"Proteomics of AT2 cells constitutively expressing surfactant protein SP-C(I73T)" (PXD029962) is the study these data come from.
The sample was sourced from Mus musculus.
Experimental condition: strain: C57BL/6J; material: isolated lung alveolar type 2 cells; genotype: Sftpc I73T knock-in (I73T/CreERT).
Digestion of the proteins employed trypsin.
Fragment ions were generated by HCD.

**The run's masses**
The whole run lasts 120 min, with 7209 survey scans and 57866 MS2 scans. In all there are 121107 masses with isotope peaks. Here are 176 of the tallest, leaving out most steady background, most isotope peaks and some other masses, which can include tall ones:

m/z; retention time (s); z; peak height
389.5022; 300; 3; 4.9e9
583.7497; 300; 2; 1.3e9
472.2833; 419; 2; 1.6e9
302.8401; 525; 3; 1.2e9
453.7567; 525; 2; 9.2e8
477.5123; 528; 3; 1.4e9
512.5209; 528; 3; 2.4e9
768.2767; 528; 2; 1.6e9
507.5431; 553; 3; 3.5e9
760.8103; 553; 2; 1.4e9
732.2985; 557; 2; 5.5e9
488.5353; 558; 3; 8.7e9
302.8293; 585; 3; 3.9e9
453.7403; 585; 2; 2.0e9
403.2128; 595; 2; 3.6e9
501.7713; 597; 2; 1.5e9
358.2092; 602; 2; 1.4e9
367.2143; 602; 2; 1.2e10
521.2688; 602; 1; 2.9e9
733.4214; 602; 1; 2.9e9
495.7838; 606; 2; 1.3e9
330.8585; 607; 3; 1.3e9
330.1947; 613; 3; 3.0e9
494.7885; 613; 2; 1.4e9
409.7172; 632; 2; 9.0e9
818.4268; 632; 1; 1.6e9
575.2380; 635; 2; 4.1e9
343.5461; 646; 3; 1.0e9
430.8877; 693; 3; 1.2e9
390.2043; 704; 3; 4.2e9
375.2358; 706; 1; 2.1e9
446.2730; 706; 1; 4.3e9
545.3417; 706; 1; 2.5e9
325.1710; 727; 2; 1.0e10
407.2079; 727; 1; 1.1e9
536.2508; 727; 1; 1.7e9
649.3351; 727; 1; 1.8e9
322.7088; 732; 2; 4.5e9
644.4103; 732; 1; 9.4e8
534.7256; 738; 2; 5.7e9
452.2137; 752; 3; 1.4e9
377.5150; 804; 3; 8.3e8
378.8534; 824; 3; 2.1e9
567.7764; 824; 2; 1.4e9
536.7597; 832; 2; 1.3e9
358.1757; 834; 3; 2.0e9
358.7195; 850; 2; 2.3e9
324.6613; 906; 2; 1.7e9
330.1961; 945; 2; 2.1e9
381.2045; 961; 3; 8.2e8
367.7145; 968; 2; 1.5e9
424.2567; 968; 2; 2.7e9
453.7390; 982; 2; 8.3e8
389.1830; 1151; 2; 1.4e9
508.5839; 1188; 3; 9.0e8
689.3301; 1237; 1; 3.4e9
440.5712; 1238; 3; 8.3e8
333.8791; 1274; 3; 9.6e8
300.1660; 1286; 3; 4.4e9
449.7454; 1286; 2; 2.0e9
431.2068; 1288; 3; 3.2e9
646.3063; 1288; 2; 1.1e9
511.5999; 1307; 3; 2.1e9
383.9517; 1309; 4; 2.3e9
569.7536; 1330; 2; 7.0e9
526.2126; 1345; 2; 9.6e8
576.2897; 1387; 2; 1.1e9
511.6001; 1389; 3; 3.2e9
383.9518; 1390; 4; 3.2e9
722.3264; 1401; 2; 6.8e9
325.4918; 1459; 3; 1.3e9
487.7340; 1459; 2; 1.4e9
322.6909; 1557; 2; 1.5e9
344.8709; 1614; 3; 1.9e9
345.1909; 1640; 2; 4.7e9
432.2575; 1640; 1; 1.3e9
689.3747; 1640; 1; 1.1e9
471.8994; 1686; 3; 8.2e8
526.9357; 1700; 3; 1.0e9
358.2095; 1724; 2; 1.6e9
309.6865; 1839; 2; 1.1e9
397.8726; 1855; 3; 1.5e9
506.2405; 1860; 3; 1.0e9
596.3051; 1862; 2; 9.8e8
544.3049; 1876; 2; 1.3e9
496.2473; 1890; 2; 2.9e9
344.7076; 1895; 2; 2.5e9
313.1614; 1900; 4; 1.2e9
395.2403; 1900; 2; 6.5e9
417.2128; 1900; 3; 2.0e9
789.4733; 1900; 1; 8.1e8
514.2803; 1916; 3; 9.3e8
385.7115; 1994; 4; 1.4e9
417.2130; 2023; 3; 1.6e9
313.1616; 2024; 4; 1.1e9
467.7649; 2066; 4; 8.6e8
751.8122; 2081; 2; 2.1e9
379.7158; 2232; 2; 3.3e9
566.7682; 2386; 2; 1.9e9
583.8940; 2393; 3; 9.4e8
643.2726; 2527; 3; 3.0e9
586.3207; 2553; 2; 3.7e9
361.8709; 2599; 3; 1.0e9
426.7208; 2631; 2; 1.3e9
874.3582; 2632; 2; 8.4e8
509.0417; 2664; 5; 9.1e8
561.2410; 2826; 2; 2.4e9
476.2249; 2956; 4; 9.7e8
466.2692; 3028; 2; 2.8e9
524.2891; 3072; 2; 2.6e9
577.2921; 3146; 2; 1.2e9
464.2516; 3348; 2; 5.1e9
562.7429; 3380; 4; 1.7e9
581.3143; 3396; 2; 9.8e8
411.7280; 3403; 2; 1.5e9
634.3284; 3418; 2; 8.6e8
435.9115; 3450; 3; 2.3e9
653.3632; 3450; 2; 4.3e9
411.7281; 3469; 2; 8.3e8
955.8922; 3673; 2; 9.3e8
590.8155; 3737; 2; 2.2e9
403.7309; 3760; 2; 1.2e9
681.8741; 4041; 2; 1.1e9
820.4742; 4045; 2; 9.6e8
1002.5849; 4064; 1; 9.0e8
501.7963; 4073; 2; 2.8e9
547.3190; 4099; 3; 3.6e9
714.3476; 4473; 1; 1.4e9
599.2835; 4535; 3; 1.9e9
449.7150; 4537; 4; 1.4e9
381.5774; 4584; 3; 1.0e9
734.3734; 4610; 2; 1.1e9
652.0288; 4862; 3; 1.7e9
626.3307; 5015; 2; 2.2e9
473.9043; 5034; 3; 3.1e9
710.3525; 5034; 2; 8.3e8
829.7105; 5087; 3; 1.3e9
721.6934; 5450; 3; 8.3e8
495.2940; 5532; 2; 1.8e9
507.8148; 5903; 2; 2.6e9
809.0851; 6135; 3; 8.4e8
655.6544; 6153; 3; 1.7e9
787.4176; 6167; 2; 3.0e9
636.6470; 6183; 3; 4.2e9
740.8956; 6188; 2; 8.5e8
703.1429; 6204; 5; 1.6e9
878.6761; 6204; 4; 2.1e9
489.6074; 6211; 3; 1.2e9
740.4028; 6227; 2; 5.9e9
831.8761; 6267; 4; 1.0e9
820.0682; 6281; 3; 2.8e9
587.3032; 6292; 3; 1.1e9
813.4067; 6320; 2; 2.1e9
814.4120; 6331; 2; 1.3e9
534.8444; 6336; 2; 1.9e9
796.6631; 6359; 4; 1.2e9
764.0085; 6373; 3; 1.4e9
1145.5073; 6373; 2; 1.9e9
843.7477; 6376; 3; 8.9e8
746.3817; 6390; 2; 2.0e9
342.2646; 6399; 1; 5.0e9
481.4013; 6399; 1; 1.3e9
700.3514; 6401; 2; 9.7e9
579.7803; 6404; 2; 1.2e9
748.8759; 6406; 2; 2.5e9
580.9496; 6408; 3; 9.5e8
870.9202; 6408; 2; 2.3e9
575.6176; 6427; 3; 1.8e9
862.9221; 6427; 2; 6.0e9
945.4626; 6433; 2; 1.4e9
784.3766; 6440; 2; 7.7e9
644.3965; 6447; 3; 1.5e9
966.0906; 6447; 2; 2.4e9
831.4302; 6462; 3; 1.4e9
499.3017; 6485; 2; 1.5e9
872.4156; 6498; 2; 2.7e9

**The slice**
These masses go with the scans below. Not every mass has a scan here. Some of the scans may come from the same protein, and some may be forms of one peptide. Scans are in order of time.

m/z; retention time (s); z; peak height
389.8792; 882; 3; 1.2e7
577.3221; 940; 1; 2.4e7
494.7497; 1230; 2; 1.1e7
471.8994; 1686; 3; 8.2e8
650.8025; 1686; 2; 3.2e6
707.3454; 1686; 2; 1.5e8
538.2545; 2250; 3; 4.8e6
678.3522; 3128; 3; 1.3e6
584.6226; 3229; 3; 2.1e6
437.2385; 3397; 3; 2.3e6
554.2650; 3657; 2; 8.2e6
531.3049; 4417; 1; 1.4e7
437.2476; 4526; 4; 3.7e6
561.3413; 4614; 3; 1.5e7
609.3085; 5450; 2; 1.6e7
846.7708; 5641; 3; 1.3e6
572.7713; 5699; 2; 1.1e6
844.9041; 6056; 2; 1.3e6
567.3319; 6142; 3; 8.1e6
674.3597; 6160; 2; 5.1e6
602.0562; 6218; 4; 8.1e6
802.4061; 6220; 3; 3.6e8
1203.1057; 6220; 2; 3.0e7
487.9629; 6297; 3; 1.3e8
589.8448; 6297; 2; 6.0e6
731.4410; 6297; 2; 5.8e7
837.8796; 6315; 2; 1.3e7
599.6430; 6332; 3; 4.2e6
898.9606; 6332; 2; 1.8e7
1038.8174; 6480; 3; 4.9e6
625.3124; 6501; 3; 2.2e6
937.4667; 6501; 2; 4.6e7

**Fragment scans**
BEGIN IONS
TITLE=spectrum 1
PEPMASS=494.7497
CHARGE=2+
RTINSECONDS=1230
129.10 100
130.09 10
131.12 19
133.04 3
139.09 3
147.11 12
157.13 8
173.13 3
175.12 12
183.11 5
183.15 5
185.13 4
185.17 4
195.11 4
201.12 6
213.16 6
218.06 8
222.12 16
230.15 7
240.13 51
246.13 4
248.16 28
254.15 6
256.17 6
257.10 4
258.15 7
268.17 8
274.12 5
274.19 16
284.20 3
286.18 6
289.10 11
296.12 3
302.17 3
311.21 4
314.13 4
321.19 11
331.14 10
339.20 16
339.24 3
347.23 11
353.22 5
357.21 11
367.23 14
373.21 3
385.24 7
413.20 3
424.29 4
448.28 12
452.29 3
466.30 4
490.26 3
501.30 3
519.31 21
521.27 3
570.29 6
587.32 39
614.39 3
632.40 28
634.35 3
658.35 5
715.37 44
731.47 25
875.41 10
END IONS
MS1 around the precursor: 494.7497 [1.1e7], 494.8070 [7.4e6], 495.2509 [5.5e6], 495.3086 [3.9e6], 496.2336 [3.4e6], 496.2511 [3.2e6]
Labelled peaks: [(175.12, "y1"), (274.19, "y2"), (490.26, "y4"), (587.32, "y5"), (658.35, "y6"), (715.37, "y7"), (875.41, "y8"), (274.12, "b2"), (331.14, "b3"), (570.29, "y5-NH3"), (246.13, "a2"), (289.10, "C(+57.02)GA internal"), (296.12, "PSE-H2O internal"), (314.13, "PSE internal"), (413.20, "PSEV internal"), (133.04, "immonium C(cam)")]
Likeliest peptide: LC(+57.02)GAPSEVR (99%)
Another precursor seems to contribute: EKVLATVTK, 2+, precursor 494.81. Ions: y1 147.11, y2 248.16, b2 258.15, y3 347.23, b3 357.21, y4 448.28, y5 519.31, y6 632.40, y7 731.47

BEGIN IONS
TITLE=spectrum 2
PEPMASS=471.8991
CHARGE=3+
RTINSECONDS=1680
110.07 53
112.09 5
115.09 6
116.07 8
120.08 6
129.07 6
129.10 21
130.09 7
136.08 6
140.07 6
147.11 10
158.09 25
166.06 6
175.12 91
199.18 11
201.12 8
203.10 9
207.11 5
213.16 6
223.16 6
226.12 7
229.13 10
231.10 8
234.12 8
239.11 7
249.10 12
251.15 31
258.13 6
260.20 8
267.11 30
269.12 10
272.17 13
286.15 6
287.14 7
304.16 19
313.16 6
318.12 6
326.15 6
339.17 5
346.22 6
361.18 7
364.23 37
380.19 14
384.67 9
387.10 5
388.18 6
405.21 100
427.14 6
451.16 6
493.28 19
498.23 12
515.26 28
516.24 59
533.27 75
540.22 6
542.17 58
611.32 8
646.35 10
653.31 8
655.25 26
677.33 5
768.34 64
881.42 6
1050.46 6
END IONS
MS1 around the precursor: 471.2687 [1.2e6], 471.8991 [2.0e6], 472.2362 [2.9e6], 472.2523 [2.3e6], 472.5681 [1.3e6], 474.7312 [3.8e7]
Labelled peaks: [(175.12, "y1"), (304.16, "y2"), (405.21, "y3"), (533.27, "y4"), (646.35, "y5"), (1050.46, "y8"), (364.23, "b3"), (493.28, "b4"), (653.31, "b5"), (768.34, "b6"), (384.67, "b6^2"), (881.42, "b7"), (158.09, "y1-NH3"), (286.15, "y2-H2O"), (287.14, "y2-NH3"), (388.18, "y3-NH3"), (515.26, "y4-H2O"), (516.24, "y4-NH3"), (258.13, "y4-H2O^2"), (346.22, "b3-H2O"), (199.18, "a2"), (203.10, "TE-CO internal"), (223.16, "LH-CO internal"), (231.10, "TE internal"), (239.11, "HE-CO internal"), (249.10, "HE-H2O internal"), (251.15, "LH internal"), (267.11, "HE internal"), (380.19, "LHE internal"), (427.14, "HEC(+57.02) internal"), (540.22, "LHEC(+57.02) internal"), (542.17, "HEC(+57.02)D internal"), (110.07, "immonium H"), (112.09, "immonium R-NH3")]
Likeliest peptide: ILHEC(+57.02)DLQTER (90%); alternatively IHLEC(+57.02)DLQTER (5%)

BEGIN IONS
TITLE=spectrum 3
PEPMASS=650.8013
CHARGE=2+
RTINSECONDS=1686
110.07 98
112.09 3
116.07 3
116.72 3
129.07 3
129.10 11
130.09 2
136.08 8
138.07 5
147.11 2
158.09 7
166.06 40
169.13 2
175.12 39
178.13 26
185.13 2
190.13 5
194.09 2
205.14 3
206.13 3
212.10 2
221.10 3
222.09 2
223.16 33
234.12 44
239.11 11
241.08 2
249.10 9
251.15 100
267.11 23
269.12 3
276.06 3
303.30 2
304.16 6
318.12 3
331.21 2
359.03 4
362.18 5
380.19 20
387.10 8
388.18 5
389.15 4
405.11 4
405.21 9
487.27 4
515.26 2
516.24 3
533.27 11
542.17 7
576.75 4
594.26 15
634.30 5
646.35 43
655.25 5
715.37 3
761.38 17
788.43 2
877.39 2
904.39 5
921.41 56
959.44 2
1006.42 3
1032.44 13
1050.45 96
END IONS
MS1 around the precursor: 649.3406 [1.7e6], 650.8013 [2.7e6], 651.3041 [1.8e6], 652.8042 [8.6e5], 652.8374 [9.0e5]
Relative to scan 2, the neutral mass is about 113.09 Da lighter. The two peak together, so the shorter may have broken off the longer in the ion source. Shared peaks include that scan's y1, y2, y3, y4, y5 and y8. Shifted by that mass: that scan's b3 to 251.15 (b2 here), b4 to 380.19 (b3 here), b6 to 655.25 (b5 here).
Labelled peaks: [(175.12, "y1"), (304.16, "y2"), (405.21, "y3"), (533.27, "y4"), (646.35, "y5"), (761.38, "y6"), (921.41, "y7"), (1050.45, "y8"), (594.26, "y9^2"), (251.15, "b2"), (380.19, "b3"), (655.25, "b5"), (158.09, "y1-NH3"), (388.18, "y3-NH3"), (515.26, "y4-H2O"), (516.24, "y4-NH3"), (904.39, "y7-NH3"), (1032.44, "y8-H2O"), (362.18, "b3-H2O"), (223.16, "a2"), (239.11, "HE-CO internal"), (249.10, "HE-H2O internal"), (267.11, "HE internal"), (276.06, "C(+57.02)D internal"), (387.10, "EC(+57.02)D-H2O internal"), (389.15, "C(+57.02)DL internal"), (405.11, "EC(+57.02)D internal"), (542.17, "HEC(+57.02)D internal"), (110.07, "immonium H"), (112.09, "immonium R-NH3")]
Likeliest peptide: LHEC(+57.02)DLQTER (99%)

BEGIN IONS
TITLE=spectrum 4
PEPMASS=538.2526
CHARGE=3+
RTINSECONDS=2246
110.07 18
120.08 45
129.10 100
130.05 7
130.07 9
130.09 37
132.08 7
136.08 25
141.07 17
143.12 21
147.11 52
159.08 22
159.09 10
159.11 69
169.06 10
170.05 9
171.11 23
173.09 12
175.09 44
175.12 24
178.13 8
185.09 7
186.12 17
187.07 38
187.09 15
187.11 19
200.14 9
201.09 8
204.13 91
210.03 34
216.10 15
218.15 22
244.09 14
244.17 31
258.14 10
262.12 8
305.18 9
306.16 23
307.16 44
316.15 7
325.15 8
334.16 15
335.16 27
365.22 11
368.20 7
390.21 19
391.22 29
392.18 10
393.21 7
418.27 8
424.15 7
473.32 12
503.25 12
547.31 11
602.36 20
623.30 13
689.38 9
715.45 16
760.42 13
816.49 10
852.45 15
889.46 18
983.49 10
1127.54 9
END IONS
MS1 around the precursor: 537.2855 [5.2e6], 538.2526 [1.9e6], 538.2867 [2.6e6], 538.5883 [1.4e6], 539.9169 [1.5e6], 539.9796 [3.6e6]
Labelled peaks: [(147.11, "y1"), (218.15, "y2"), (365.22, "y3"), (623.30, "y5"), (852.45, "y7"), (983.49, "y8"), (1127.54, "y10"), (171.11, "b2"), (129.10, "y1-H2O"), (130.09, "y1-NH3"), (200.14, "y2-H2O"), (143.12, "a2"), (120.08, "immonium F")]
Likeliest peptide: LGEGEGSMTKEEFAK (90%)

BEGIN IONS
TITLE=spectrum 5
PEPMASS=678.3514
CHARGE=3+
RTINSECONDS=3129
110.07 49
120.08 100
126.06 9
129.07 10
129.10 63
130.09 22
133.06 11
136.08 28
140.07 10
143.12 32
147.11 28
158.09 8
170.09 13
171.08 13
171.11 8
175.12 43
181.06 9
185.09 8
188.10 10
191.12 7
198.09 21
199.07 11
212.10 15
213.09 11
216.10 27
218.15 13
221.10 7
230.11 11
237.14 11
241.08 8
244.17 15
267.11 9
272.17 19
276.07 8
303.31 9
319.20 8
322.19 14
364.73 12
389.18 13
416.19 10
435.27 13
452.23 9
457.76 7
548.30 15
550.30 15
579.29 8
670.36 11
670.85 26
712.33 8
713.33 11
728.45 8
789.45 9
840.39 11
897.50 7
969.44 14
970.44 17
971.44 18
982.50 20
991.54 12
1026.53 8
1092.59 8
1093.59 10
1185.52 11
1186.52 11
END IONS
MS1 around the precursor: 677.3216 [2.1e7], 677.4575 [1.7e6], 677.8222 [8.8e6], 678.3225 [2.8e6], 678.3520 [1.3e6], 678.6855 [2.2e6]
Labelled peaks: [(147.11, "y1"), (218.15, "y2"), (319.20, "y3"), (548.30, "y5"), (789.45, "y7"), (991.54, "y9"), (1092.59, "y10"), (216.10, "b2"), (129.10, "y1-H2O"), (130.09, "y1-NH3"), (670.85, "y12-H2O^2"), (198.09, "b2-H2O"), (199.07, "b2-NH3"), (416.19, "b4-H2O"), (188.10, "a2"), (110.07, "immonium H"), (120.08, "immonium F"), (1093.59, "y10 13C")]
Likeliest peptide: QSAFLQEHTTTLQTQTAK (90%)

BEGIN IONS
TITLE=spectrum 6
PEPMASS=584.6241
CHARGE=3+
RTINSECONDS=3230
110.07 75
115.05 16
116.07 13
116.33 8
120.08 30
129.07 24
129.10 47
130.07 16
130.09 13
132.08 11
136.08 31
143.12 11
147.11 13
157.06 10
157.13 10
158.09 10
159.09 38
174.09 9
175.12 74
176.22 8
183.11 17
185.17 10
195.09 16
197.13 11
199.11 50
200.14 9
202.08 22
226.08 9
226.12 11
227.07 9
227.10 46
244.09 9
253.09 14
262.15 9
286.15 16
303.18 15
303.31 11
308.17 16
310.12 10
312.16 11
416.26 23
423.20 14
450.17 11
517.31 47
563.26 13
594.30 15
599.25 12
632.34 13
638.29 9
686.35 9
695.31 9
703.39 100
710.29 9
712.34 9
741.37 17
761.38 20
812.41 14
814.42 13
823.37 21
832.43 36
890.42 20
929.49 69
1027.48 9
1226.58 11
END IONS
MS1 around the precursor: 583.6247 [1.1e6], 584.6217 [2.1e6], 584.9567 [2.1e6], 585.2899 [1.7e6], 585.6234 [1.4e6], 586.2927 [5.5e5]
Labelled peaks: [(175.12, "y1"), (303.18, "y2"), (416.26, "y3"), (517.31, "y4"), (703.39, "y5"), (832.43, "y6"), (929.49, "y7"), (308.17, "b3"), (423.20, "b4"), (638.29, "b7"), (695.31, "b8"), (823.37, "b9"), (158.09, "y1-NH3"), (286.15, "y2-NH3"), (814.42, "y6-H2O"), (563.26, "b6-H2O"), (143.12, "a2"), (115.05, "GG internal"), (195.09, "GH internal"), (199.11, "PE-CO internal"), (226.12, "QP internal"), (227.10, "PE internal"), (253.09, "HD internal"), (310.12, "GHD internal"), (110.07, "immonium H"), (159.09, "immonium W")]
Likeliest peptide: IGHDGTGGQPEWTLQR (99%)

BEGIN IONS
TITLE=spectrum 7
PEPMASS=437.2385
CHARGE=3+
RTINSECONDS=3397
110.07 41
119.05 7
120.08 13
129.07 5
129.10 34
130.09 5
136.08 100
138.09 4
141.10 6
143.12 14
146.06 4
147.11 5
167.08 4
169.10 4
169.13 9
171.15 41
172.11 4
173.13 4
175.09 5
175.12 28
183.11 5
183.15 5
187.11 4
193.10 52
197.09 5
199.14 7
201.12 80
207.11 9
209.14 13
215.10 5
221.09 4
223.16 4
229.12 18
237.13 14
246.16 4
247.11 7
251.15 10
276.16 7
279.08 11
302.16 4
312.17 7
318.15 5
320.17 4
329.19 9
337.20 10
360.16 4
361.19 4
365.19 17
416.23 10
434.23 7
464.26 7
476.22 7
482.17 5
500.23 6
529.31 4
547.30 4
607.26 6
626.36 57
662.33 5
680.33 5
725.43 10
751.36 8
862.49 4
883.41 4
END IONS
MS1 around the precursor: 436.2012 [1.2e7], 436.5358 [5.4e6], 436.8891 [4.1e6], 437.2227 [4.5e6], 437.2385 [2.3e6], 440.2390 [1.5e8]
Labelled peaks: [(175.12, "y1"), (329.19, "y3"), (416.23, "y4"), (529.31, "y5"), (626.36, "y6"), (725.43, "y7"), (862.49, "y8"), (221.09, "b2"), (312.17, "y3-NH3"), (193.10, "a2"), (129.07, "GA internal"), (173.13, "LS-CO internal"), (183.11, "LS-H2O internal"), (201.12, "LS internal"), (209.14, "VH-CO internal"), (237.13, "VH internal"), (365.19, "GAVH internal"), (110.07, "immonium H"), (136.08, "immonium Y")]
Likeliest peptide: GYGAVHVPLSPGR (99%)

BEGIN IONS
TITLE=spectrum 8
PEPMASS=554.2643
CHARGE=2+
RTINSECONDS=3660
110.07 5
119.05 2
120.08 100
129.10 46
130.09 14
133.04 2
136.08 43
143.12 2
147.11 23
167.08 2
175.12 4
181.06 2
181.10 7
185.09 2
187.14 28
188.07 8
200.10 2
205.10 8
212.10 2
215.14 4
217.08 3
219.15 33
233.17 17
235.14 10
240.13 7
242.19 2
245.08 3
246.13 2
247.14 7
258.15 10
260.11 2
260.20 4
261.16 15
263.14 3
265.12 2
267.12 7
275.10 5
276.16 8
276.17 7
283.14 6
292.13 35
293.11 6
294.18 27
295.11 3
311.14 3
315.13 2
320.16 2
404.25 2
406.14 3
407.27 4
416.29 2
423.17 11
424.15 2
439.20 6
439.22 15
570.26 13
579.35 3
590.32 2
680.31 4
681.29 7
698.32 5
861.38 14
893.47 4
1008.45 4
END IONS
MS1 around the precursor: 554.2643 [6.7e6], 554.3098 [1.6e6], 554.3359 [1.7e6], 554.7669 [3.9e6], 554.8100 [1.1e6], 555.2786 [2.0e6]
Labelled peaks: [(147.11, "y1"), (276.16, "y2"), (439.22, "y3"), (570.26, "y4"), (698.32, "y5"), (861.38, "y6"), (1008.45, "y7"), (247.14, "b2"), (129.10, "y1-H2O"), (130.09, "y1-NH3"), (258.15, "y2-H2O"), (680.31, "y5-H2O"), (681.29, "y5-NH3"), (219.15, "a2"), (260.11, "QM internal"), (265.12, "YE-CO internal"), (267.12, "MY-CO internal"), (275.10, "YE-H2O internal"), (283.14, "FY-CO internal"), (292.13, "YQ internal"), (293.11, "YE internal"), (295.11, "MY internal"), (311.14, "FY internal"), (406.14, "MYE-H2O internal"), (423.17, "YQM internal"), (424.15, "MYE internal"), (439.20, "FYQ internal"), (120.08, "immonium F"), (136.08, "immonium Y")]
Likeliest peptide: VFYQMYEK (99%)

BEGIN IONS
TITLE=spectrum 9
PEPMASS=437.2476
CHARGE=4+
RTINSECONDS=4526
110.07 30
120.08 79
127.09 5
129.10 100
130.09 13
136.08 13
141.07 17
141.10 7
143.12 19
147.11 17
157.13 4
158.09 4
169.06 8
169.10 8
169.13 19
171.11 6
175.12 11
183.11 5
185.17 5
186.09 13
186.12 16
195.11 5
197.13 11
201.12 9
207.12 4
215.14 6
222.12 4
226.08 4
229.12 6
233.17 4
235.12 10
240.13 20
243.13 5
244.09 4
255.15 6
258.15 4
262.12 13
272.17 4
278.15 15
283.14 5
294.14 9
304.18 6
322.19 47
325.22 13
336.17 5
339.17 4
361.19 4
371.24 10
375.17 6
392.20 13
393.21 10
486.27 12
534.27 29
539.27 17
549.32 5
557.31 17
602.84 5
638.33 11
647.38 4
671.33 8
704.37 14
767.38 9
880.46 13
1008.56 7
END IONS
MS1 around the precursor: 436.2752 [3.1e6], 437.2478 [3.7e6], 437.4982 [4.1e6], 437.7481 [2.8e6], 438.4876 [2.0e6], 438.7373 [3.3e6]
Labelled peaks: [(147.11, "y1"), (278.15, "y2"), (392.20, "y3"), (539.27, "y4"), (638.33, "y5"), (767.38, "y6"), (880.46, "y7"), (1008.56, "y8"), (602.84, "y10^2"), (186.09, "b2"), (129.10, "y1-H2O"), (130.09, "y1-NH3"), (375.17, "y3-NH3"), (169.06, "b2-NH3"), (158.09, "a2"), (325.22, "KPV internal"), (361.19, "VFN internal"), (120.08, "immonium F")]
Likeliest peptide: ANVEKPVKLEVFNMK (99%)

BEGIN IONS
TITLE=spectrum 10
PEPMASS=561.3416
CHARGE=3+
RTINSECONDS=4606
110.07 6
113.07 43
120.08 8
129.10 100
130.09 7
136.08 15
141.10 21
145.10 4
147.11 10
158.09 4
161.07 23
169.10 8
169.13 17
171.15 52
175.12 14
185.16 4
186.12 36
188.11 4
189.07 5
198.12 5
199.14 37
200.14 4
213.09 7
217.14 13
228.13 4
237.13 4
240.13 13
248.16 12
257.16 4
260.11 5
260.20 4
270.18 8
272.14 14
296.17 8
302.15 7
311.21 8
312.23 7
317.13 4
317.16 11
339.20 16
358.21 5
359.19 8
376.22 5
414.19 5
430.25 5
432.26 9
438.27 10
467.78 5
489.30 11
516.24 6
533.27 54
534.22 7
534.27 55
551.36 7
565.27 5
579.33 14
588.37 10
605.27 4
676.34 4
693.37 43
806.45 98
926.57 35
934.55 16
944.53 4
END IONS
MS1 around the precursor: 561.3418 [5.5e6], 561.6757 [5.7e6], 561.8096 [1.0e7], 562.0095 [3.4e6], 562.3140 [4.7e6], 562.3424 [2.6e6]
Labelled peaks: [(147.11, "y1"), (248.16, "y2"), (376.22, "y3"), (489.30, "y4"), (588.37, "y5"), (926.57, "y9"), (199.14, "b2"), (312.23, "b3"), (129.10, "y1-H2O"), (130.09, "y1-NH3"), (358.21, "y3-H2O"), (359.19, "y3-NH3"), (171.15, "a2")]
Likeliest peptide: VVIMGAGKPAAVVLQTK (99%)

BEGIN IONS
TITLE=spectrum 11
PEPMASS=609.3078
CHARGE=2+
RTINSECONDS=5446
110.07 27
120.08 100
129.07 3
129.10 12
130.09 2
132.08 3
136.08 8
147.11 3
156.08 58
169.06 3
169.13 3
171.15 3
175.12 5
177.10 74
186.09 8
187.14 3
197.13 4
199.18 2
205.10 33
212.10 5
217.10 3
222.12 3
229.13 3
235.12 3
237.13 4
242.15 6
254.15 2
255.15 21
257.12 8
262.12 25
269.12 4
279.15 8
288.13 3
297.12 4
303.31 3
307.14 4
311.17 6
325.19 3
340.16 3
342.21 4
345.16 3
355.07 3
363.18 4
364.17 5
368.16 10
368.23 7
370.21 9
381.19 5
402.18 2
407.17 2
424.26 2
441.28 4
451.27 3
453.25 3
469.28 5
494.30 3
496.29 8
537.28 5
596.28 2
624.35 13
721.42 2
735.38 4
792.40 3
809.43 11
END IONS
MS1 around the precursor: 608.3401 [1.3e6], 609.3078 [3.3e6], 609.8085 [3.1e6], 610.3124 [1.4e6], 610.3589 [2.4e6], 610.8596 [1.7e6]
Labelled peaks: [(156.08, "y1"), (255.15, "y2"), (368.23, "y3"), (496.29, "y5"), (624.35, "y7"), (809.43, "y9"), (205.10, "b2"), (262.12, "b3"), (237.13, "y2-H2O"), (735.38, "y8-NH3"), (792.40, "y9-NH3"), (177.10, "a2"), (129.07, "GA internal"), (186.09, "GQ internal"), (242.15, "GAL internal"), (257.12, "QGA internal"), (110.07, "immonium H"), (120.08, "immonium F")]
Likeliest peptide: GFGFGQGAGALVH (99%)

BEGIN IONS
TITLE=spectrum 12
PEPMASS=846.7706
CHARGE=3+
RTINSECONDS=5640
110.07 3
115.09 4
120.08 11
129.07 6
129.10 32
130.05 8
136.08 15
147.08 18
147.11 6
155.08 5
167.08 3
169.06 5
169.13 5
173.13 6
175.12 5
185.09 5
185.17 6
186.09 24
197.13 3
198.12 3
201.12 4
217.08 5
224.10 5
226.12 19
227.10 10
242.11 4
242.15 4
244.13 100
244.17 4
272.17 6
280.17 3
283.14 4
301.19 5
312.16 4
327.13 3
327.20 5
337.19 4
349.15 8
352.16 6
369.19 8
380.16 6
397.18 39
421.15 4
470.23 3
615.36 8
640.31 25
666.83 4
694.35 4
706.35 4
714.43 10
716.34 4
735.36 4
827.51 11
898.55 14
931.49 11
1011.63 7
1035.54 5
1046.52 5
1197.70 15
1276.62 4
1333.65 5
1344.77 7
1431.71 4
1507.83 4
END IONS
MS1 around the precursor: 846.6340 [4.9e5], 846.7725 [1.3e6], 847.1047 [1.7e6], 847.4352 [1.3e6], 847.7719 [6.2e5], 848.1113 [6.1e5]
Labelled peaks: [(147.08, "y1"), (244.13, "y2"), (640.31, "y6"), (735.36, "b7"), (931.49, "b9"), (1046.52, "b10"), (666.83, "b13^2"), (1431.71, "b14"), (129.07, "y1-H2O"), (130.05, "y1-NH3"), (226.12, "y2-H2O"), (227.10, "y2-NH3"), (397.18, "y4-H2O"), (224.10, "GPS-H2O internal"), (242.11, "GPS internal"), (283.14, "PQG internal"), (312.16, "PVD internal"), (327.20, "GVLG internal"), (136.08, "immonium Y")]
Likeliest peptide: KLGYDTGPVDTQGVLGPSLPQGNPQ (90%)

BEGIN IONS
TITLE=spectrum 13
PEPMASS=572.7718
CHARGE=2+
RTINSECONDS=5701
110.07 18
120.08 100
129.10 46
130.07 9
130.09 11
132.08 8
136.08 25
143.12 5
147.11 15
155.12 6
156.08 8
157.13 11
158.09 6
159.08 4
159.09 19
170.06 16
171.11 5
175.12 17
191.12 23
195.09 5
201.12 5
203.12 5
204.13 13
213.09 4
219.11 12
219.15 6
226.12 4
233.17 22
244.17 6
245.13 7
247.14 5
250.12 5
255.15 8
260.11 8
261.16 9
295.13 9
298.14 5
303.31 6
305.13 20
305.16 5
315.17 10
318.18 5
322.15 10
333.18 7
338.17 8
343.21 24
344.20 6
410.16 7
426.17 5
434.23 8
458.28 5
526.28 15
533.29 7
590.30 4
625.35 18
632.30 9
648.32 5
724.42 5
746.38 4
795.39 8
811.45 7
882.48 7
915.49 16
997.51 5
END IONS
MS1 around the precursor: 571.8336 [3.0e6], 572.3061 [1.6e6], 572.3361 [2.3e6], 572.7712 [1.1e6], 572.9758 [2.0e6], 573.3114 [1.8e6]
Labelled peaks: [(147.11, "y1"), (204.13, "y2"), (333.18, "y3"), (434.23, "y4"), (533.29, "y5"), (648.32, "y6"), (795.39, "y7"), (129.10, "y1-H2O"), (130.09, "y1-NH3"), (315.17, "y3-H2O"), (322.15, "a2"), (426.17, "YFD internal"), (120.08, "immonium F"), (136.08, "immonium Y"), (159.09, "immonium W")]
Likeliest peptide: WYFDVTEGK (99%)

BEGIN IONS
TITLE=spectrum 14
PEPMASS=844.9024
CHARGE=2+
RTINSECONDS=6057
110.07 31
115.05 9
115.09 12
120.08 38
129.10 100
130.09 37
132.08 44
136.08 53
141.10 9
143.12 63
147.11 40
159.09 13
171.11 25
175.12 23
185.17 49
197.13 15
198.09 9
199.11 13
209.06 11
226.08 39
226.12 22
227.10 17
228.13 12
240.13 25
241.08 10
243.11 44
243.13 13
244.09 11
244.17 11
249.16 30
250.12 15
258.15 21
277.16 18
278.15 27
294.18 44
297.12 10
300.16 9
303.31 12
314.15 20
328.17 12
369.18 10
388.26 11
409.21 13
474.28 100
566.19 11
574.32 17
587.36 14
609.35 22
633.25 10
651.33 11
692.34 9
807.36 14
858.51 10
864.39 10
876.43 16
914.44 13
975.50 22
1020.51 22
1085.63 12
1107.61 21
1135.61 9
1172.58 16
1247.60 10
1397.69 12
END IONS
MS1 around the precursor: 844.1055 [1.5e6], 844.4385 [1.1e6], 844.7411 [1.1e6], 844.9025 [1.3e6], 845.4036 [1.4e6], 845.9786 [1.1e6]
Labelled peaks: [(147.11, "y1"), (278.15, "y2"), (474.28, "y4"), (587.36, "y5"), (876.43, "y7"), (975.50, "y8"), (243.11, "b2"), (314.15, "b3"), (129.10, "y1-H2O"), (130.09, "y1-NH3"), (226.08, "b2-NH3"), (297.12, "b3-NH3"), (244.09, "ADG internal"), (328.17, "PVM internal")]
Likeliest peptide: NQADGDIVC(+57.02)ELPVMK (99%)

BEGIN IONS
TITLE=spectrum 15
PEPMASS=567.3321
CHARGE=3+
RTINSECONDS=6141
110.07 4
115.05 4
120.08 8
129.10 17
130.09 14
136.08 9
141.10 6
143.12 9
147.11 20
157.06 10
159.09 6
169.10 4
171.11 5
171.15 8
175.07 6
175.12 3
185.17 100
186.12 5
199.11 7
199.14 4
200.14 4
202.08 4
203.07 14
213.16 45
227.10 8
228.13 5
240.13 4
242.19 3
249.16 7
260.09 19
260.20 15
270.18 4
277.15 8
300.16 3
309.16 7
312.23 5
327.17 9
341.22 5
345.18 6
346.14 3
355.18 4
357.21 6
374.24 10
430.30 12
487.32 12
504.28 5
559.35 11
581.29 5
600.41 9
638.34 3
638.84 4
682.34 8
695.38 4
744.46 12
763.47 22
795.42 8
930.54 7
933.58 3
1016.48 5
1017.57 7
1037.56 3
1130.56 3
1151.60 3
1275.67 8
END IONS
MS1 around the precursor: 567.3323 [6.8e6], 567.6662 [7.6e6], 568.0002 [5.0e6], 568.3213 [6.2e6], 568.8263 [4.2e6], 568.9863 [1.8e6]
Labelled peaks: [(147.11, "y1"), (260.20, "y2"), (430.30, "y4"), (559.35, "y5"), (744.46, "y6"), (930.54, "y7"), (1017.57, "y8"), (1275.67, "y11"), (638.34, "y11^2"), (213.16, "b2"), (312.23, "b3"), (129.10, "y1-H2O"), (130.09, "y1-NH3"), (242.19, "y2-H2O"), (185.17, "a2"), (143.12, "LG-CO internal"), (171.11, "LG internal"), (171.15, "VV-CO internal"), (199.14, "VV internal"), (202.08, "SN internal"), (270.18, "VLG internal"), (300.16, "EGL internal"), (346.14, "GSNS internal"), (357.21, "VLGS internal"), (159.09, "immonium W"), (638.84, "y11^2 13C")]
Likeliest peptide: IVVLGSNSWK(+57.02)EGLLK (75%)

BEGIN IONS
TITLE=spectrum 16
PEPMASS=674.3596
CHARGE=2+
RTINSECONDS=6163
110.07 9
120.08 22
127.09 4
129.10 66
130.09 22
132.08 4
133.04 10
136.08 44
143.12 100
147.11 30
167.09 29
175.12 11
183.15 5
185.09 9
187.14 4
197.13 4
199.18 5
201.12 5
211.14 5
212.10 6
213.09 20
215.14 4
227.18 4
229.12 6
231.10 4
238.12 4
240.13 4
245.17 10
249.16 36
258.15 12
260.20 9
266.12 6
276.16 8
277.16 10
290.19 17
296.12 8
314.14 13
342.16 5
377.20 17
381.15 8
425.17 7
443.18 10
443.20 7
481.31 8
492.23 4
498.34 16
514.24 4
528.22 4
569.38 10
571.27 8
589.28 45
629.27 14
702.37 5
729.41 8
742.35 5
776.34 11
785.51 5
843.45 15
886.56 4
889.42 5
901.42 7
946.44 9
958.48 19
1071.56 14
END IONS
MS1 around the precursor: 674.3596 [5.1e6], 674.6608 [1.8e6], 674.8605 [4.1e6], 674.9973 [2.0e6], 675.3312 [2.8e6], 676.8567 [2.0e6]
Labelled peaks: [(175.12, "y1"), (498.34, "y4"), (569.38, "y5"), (729.41, "y6"), (843.45, "y7"), (958.48, "y8"), (1071.56, "y9"), (277.16, "b2"), (481.31, "y4-NH3"), (249.16, "a2"), (133.04, "immonium C(cam)"), (136.08, "immonium Y")]
Likeliest peptide: YLLDNC(+57.02)APLLR (99%)

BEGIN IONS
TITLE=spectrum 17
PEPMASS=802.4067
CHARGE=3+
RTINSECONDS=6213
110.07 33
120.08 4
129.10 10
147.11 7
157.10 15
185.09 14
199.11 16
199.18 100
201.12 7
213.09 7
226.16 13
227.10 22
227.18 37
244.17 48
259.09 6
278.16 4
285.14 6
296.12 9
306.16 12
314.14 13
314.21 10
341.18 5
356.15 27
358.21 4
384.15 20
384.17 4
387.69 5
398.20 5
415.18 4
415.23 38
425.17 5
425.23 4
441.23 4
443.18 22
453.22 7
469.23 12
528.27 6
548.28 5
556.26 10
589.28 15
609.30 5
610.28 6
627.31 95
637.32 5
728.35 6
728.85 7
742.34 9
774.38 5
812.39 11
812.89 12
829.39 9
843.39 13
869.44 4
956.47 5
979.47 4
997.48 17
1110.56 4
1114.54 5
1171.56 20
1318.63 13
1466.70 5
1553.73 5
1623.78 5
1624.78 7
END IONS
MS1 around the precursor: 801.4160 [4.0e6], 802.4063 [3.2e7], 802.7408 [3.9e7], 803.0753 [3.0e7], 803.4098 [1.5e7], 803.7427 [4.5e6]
Labelled peaks: [(147.11, "y1"), (244.17, "y2"), (358.21, "y3"), (415.23, "y4"), (627.31, "y6"), (742.34, "y7"), (843.39, "y8"), (956.47, "y9"), (1114.54, "y11"), (1171.56, "y12"), (1318.63, "y13"), (728.35, "y14^2"), (1623.78, "y16"), (812.39, "y16^2"), (227.18, "b2"), (314.21, "b3"), (129.10, "y1-H2O"), (226.16, "y2-H2O"), (341.18, "y3-NH3"), (398.20, "y4-NH3"), (609.30, "y6-H2O"), (610.28, "y6-NH3"), (199.18, "a2"), (157.10, "SP-CO internal"), (185.09, "SP internal"), (199.11, "PE-CO internal"), (201.12, "IS internal"), (213.09, "DP internal"), (227.10, "PE internal"), (259.09, "EE internal"), (285.14, "HF internal"), (296.12, "SPE-H2O internal"), (306.16, "PAH internal"), (314.14, "SPE internal"), (356.15, "PEE internal"), (384.15, "PDGN internal"), (443.18, "SPEE internal"), (453.22, "PAHF internal"), (469.23, "PEEL internal"), (637.32, "PEELPA internal"), (110.07, "immonium H"), (120.08, "immonium F"), (728.85, "y14^2 13C"), (812.89, "y16^2 13C"), (1624.78, "y16 13C")]
Likeliest peptide: LISPEELPAHFGGTLTDPDGNPK (99%)

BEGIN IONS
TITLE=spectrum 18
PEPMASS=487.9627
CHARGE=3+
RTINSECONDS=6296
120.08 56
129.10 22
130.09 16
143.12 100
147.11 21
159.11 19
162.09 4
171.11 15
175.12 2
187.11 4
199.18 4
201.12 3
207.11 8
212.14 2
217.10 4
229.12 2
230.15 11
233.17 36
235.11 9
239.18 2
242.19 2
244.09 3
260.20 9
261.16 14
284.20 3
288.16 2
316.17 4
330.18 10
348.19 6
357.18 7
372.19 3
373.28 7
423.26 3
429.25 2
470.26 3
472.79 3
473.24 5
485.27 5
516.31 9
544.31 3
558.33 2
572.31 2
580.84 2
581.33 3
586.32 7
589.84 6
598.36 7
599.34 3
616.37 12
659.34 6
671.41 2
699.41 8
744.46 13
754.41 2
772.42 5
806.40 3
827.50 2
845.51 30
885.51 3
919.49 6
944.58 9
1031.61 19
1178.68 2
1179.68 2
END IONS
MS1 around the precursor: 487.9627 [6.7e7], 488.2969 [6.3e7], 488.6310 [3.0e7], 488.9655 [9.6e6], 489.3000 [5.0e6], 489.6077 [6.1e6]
Labelled peaks: [(147.11, "y1"), (260.20, "y2"), (373.28, "y3"), (616.37, "y5"), (744.46, "y6"), (845.51, "y7"), (423.26, "y7^2"), (944.58, "y8"), (472.79, "y8^2"), (1031.61, "y9"), (516.31, "y9^2"), (1178.68, "y10"), (589.84, "y10^2"), (171.11, "b2"), (284.20, "b3"), (129.10, "y1-H2O"), (130.09, "y1-NH3"), (242.19, "y2-H2O"), (598.36, "y5-H2O"), (599.34, "y5-NH3"), (827.50, "y7-H2O"), (580.84, "y10-H2O^2"), (581.33, "y10-NH3^2"), (143.12, "a2"), (159.11, "SV-CO internal"), (187.11, "SV internal"), (201.12, "VT internal"), (207.11, "FS-CO internal"), (212.14, "TK-H2O internal"), (217.10, "FS-H2O internal"), (229.12, "DL internal"), (230.15, "TK internal"), (233.17, "LF-CO internal"), (235.11, "FS internal"), (244.09, "QD internal"), (261.16, "LF internal"), (288.16, "SVT internal"), (330.18, "LFS-H2O internal"), (348.19, "LFS internal"), (357.18, "QDL internal"), (372.19, "KQD internal"), (470.26, "QDLL internal"), (473.24, "TKQD internal"), (485.27, "KQDL internal"), (120.08, "immonium F"), (1179.68, "y10 13C")]
Likeliest peptide: GLLFSVTKQDLLK (99%)

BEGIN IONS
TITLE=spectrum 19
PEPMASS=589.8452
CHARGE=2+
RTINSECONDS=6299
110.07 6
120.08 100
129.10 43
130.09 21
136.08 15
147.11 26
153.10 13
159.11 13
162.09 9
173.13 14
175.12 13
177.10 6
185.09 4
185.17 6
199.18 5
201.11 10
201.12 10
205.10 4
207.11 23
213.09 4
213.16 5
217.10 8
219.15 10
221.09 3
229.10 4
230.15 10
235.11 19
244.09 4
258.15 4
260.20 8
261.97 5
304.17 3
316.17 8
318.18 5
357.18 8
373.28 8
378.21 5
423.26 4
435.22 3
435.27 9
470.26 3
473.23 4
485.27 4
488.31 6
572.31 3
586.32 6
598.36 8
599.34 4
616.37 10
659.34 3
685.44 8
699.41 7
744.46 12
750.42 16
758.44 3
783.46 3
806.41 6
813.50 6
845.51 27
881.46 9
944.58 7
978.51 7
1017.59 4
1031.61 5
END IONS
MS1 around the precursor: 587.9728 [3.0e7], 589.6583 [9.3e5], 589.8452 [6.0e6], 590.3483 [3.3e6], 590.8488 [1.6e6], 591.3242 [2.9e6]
Against scan 18, this peptide measures about 283.19 Da lighter. The two peak together, so the shorter may have broken off the longer in the ion source. Recurring here: that scan's y2, y3, y5, y6, y7, y7^2, y8 and y9.
Labelled peaks: [(147.11, "y1"), (260.20, "y2"), (373.28, "y3"), (488.31, "y4"), (616.37, "y5"), (744.46, "y6"), (845.51, "y7"), (423.26, "y7^2"), (944.58, "y8"), (1031.61, "y9"), (235.11, "b2"), (435.22, "b4"), (806.41, "b7"), (129.10, "y1-H2O"), (130.09, "y1-NH3"), (598.36, "y5-H2O"), (599.34, "y5-NH3"), (217.10, "b2-H2O"), (316.17, "b3-H2O"), (207.11, "a2"), (173.13, "VT-CO internal"), (201.12, "VT internal"), (230.15, "TK internal"), (244.09, "QD internal"), (357.18, "QDL internal"), (470.26, "QDLL internal"), (473.23, "TKQD internal"), (485.27, "KQDL internal"), (120.08, "immonium F")]
Likeliest peptide: FSVTKQDLLK (99%)

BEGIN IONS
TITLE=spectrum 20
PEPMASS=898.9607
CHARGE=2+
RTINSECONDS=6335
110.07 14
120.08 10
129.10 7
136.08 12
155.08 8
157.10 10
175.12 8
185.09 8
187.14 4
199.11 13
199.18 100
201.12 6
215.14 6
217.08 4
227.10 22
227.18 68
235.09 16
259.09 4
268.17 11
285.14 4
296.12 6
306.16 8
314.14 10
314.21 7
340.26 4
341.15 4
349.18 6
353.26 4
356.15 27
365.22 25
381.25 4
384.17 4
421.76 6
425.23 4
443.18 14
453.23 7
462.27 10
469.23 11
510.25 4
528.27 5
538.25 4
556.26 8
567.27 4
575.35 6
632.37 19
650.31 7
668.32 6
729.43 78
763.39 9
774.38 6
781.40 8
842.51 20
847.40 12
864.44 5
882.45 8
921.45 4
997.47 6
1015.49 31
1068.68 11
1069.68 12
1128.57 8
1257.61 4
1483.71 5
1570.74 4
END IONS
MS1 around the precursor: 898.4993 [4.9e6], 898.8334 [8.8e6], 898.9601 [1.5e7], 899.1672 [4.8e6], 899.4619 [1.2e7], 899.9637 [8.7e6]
Against scan 17, the neutral mass is about 608.29 Da lighter. The peaks in common include scan 17's b2 and b3. Moved by the same mass: that scan's y8 to 235.09 (y2 here), y16 to 1015.49 (y10 here).
Labelled peaks: [(235.09, "y2"), (847.40, "y8"), (1015.49, "y10"), (1128.57, "y11"), (1257.61, "y12"), (1483.71, "y14"), (1570.74, "y15"), (227.18, "b2"), (314.21, "b3"), (217.08, "y2-H2O"), (997.47, "y10-H2O"), (199.18, "a2"), (296.12, "SPE-H2O internal"), (306.16, "PAH internal"), (314.14, "SPE internal"), (356.15, "PEE internal"), (443.18, "SPEE internal"), (453.23, "PAHF internal"), (469.23, "PEEL internal"), (510.25, "PAHFG internal"), (567.27, "PAHFGG internal"), (110.07, "immonium H"), (120.08, "immonium F")]
Likeliest peptide: LISPEELPAHFGGTLTD (90%)

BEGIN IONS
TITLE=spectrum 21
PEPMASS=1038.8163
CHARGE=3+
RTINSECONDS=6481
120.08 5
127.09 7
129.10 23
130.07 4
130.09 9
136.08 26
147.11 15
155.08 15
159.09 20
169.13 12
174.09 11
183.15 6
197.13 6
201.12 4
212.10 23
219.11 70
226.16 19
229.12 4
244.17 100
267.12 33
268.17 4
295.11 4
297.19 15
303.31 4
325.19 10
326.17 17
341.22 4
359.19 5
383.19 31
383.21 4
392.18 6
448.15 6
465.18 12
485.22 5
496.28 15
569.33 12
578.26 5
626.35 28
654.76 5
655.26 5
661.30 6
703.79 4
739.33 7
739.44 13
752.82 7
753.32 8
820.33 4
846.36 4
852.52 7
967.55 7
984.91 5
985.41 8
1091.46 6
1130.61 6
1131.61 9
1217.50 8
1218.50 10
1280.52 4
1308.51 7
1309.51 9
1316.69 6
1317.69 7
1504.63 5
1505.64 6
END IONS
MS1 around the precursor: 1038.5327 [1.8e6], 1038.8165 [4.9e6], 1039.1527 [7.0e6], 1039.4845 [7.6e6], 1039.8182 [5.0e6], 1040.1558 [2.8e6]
Labelled peaks: [(147.11, "y1"), (244.17, "y2"), (359.19, "y3"), (569.33, "y5"), (626.35, "y6"), (739.44, "y7"), (852.52, "y8"), (967.55, "y9"), (1130.61, "y10"), (1316.69, "y11"), (295.11, "b2"), (129.10, "y1-H2O"), (130.09, "y1-NH3"), (226.16, "y2-H2O"), (267.12, "a2"), (212.10, "PGG internal"), (268.17, "IGP internal"), (325.19, "PGGL internal"), (326.17, "PLD internal"), (383.19, "GPLD internal"), (383.21, "PVW internal"), (392.18, "YDI internal"), (465.18, "WYD internal"), (485.22, "PGGLC(+57.02) internal"), (578.26, "WYDI internal"), (661.30, "PVWYD internal"), (136.08, "immonium Y"), (159.09, "immonium W"), (1317.69, "y11 13C")]
Likeliest peptide: YMPGGLC(+57.02)GYDRDGC(+57.02)PVWYDIIGPLDPK (90%)

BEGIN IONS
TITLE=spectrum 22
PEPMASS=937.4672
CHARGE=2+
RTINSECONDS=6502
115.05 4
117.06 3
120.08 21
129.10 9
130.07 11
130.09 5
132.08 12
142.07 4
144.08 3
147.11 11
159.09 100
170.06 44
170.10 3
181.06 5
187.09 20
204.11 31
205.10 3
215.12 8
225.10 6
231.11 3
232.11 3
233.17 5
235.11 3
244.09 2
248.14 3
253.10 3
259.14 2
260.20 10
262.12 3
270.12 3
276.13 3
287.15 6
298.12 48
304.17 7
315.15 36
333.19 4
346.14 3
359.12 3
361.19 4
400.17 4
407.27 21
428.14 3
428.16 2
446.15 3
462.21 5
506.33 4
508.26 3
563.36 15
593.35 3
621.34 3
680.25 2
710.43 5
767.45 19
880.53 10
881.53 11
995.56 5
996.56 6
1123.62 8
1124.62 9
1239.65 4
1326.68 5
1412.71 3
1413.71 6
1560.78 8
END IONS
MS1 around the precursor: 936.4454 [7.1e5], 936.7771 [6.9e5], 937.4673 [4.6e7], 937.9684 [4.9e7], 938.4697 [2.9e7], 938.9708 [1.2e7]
Labelled peaks: [(147.11, "y1"), (260.20, "y2"), (407.27, "y3"), (506.33, "y4"), (563.36, "y5"), (710.43, "y6"), (767.45, "y7"), (880.53, "y8"), (995.56, "y9"), (1123.62, "y11"), (1412.71, "y14"), (315.15, "b2"), (462.21, "b3"), (129.10, "y1-H2O"), (130.09, "y1-NH3"), (298.12, "b2-NH3"), (287.15, "a2"), (205.10, "GF internal"), (235.11, "FS internal"), (244.09, "DGA internal"), (248.14, "QF-CO internal"), (262.12, "GFG internal"), (276.13, "QF internal"), (304.17, "FGV internal"), (359.12, "DGAD internal"), (361.19, "GFGV internal"), (120.08, "immonium F"), (159.09, "immonium W"), (881.53, "y8 13C"), (1124.62, "y11 13C")]
Likeliest peptide: WQFSSDGADIGFGVFLK (99%)

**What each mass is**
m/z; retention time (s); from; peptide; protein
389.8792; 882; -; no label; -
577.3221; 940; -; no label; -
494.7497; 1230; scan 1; LC(+57.02)GAPSEVR; Tnks1bp1
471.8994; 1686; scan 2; ILHEC(+57.02)DLQTER; Sec14l3
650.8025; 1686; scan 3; LHEC(+57.02)DLQTER; Sec14l3
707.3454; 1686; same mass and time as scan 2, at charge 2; ILHEC(+57.02)DLQTER; Sec14l3
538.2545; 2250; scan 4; LGEGEGSMTKEEFAK; Snx5
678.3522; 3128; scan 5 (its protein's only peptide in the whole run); QSAFLQEHTTTLQTQTAK; Ccdc88c (rests on one peptide)
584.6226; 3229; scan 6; IGHDGTGGQPEWTLQR; Rp1
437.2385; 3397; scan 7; GYGAVHVPLSPGR; B9d1
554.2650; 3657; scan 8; VFYQMYEK; Iars2
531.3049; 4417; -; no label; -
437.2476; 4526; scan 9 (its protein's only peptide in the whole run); ANVEKPVKLEVFNMK; Gorasp1 (rests on one peptide)
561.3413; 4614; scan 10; VVIMGAGKPAAVVLQTK; Ganab
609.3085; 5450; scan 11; GFGFGQGAGALVH; Csrp1
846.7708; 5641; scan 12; KLGYDTGPVDTQGVLGPSLPQGNPQ; B9d1
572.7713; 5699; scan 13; WYFDVTEGK; App
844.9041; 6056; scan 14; NQADGDIVC(+57.02)ELPVMK; Rp1
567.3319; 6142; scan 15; IVVLGSNSWK(+57.02)EGLLK (uncertain); Sec14l3, if the peptide is right
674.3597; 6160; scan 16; YLLDNC(+57.02)APLLR; Gcn1
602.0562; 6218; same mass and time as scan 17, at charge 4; LISPEELPAHFGGTLTDPDGNPK; Sec14l3
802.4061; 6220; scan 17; LISPEELPAHFGGTLTDPDGNPK; Sec14l3
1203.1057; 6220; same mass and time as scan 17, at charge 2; LISPEELPAHFGGTLTDPDGNPK; Sec14l3
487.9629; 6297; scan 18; GLLFSVTKQDLLK; Sec14l3
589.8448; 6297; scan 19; FSVTKQDLLK; Sec14l3
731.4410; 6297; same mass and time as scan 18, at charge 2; GLLFSVTKQDLLK; Sec14l3
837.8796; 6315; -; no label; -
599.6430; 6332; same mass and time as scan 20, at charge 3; LISPEELPAHFGGTLTD; Sec14l3
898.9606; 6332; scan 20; LISPEELPAHFGGTLTD; Sec14l3
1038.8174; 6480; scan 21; YMPGGLC(+57.02)GYDRDGC(+57.02)PVWYDIIGPLDPK; Sec14l3
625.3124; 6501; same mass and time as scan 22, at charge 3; WQFSSDGADIGFGVFLK; Sec14l3
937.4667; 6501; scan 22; WQFSSDGADIGFGVFLK; Sec14l3

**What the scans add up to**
- Scans 2, 3, 17, 18, 19, 20, 21 and 22: 8 peptides of SEC14-like 3 (S. cerevisiae) (Sec14l3, Q5SQ27). These scans cover residues 83-122, 131-141, 232-254 and 306-322 of its 401 residues. Scan 15 may belong here too.
- Scans 6 and 14: 2 peptides of Oxygen-regulated protein 1 (Rp1, A0A140LHJ6). These scans cover residues 922-937 and 960-974 of its 1371 residues.
- Scans 7 and 12: 2 peptides of B9 domain-containing protein 1 (B9d1, Q9R1S0). These scans cover residues 102-114 and 180-204 of its 204 residues.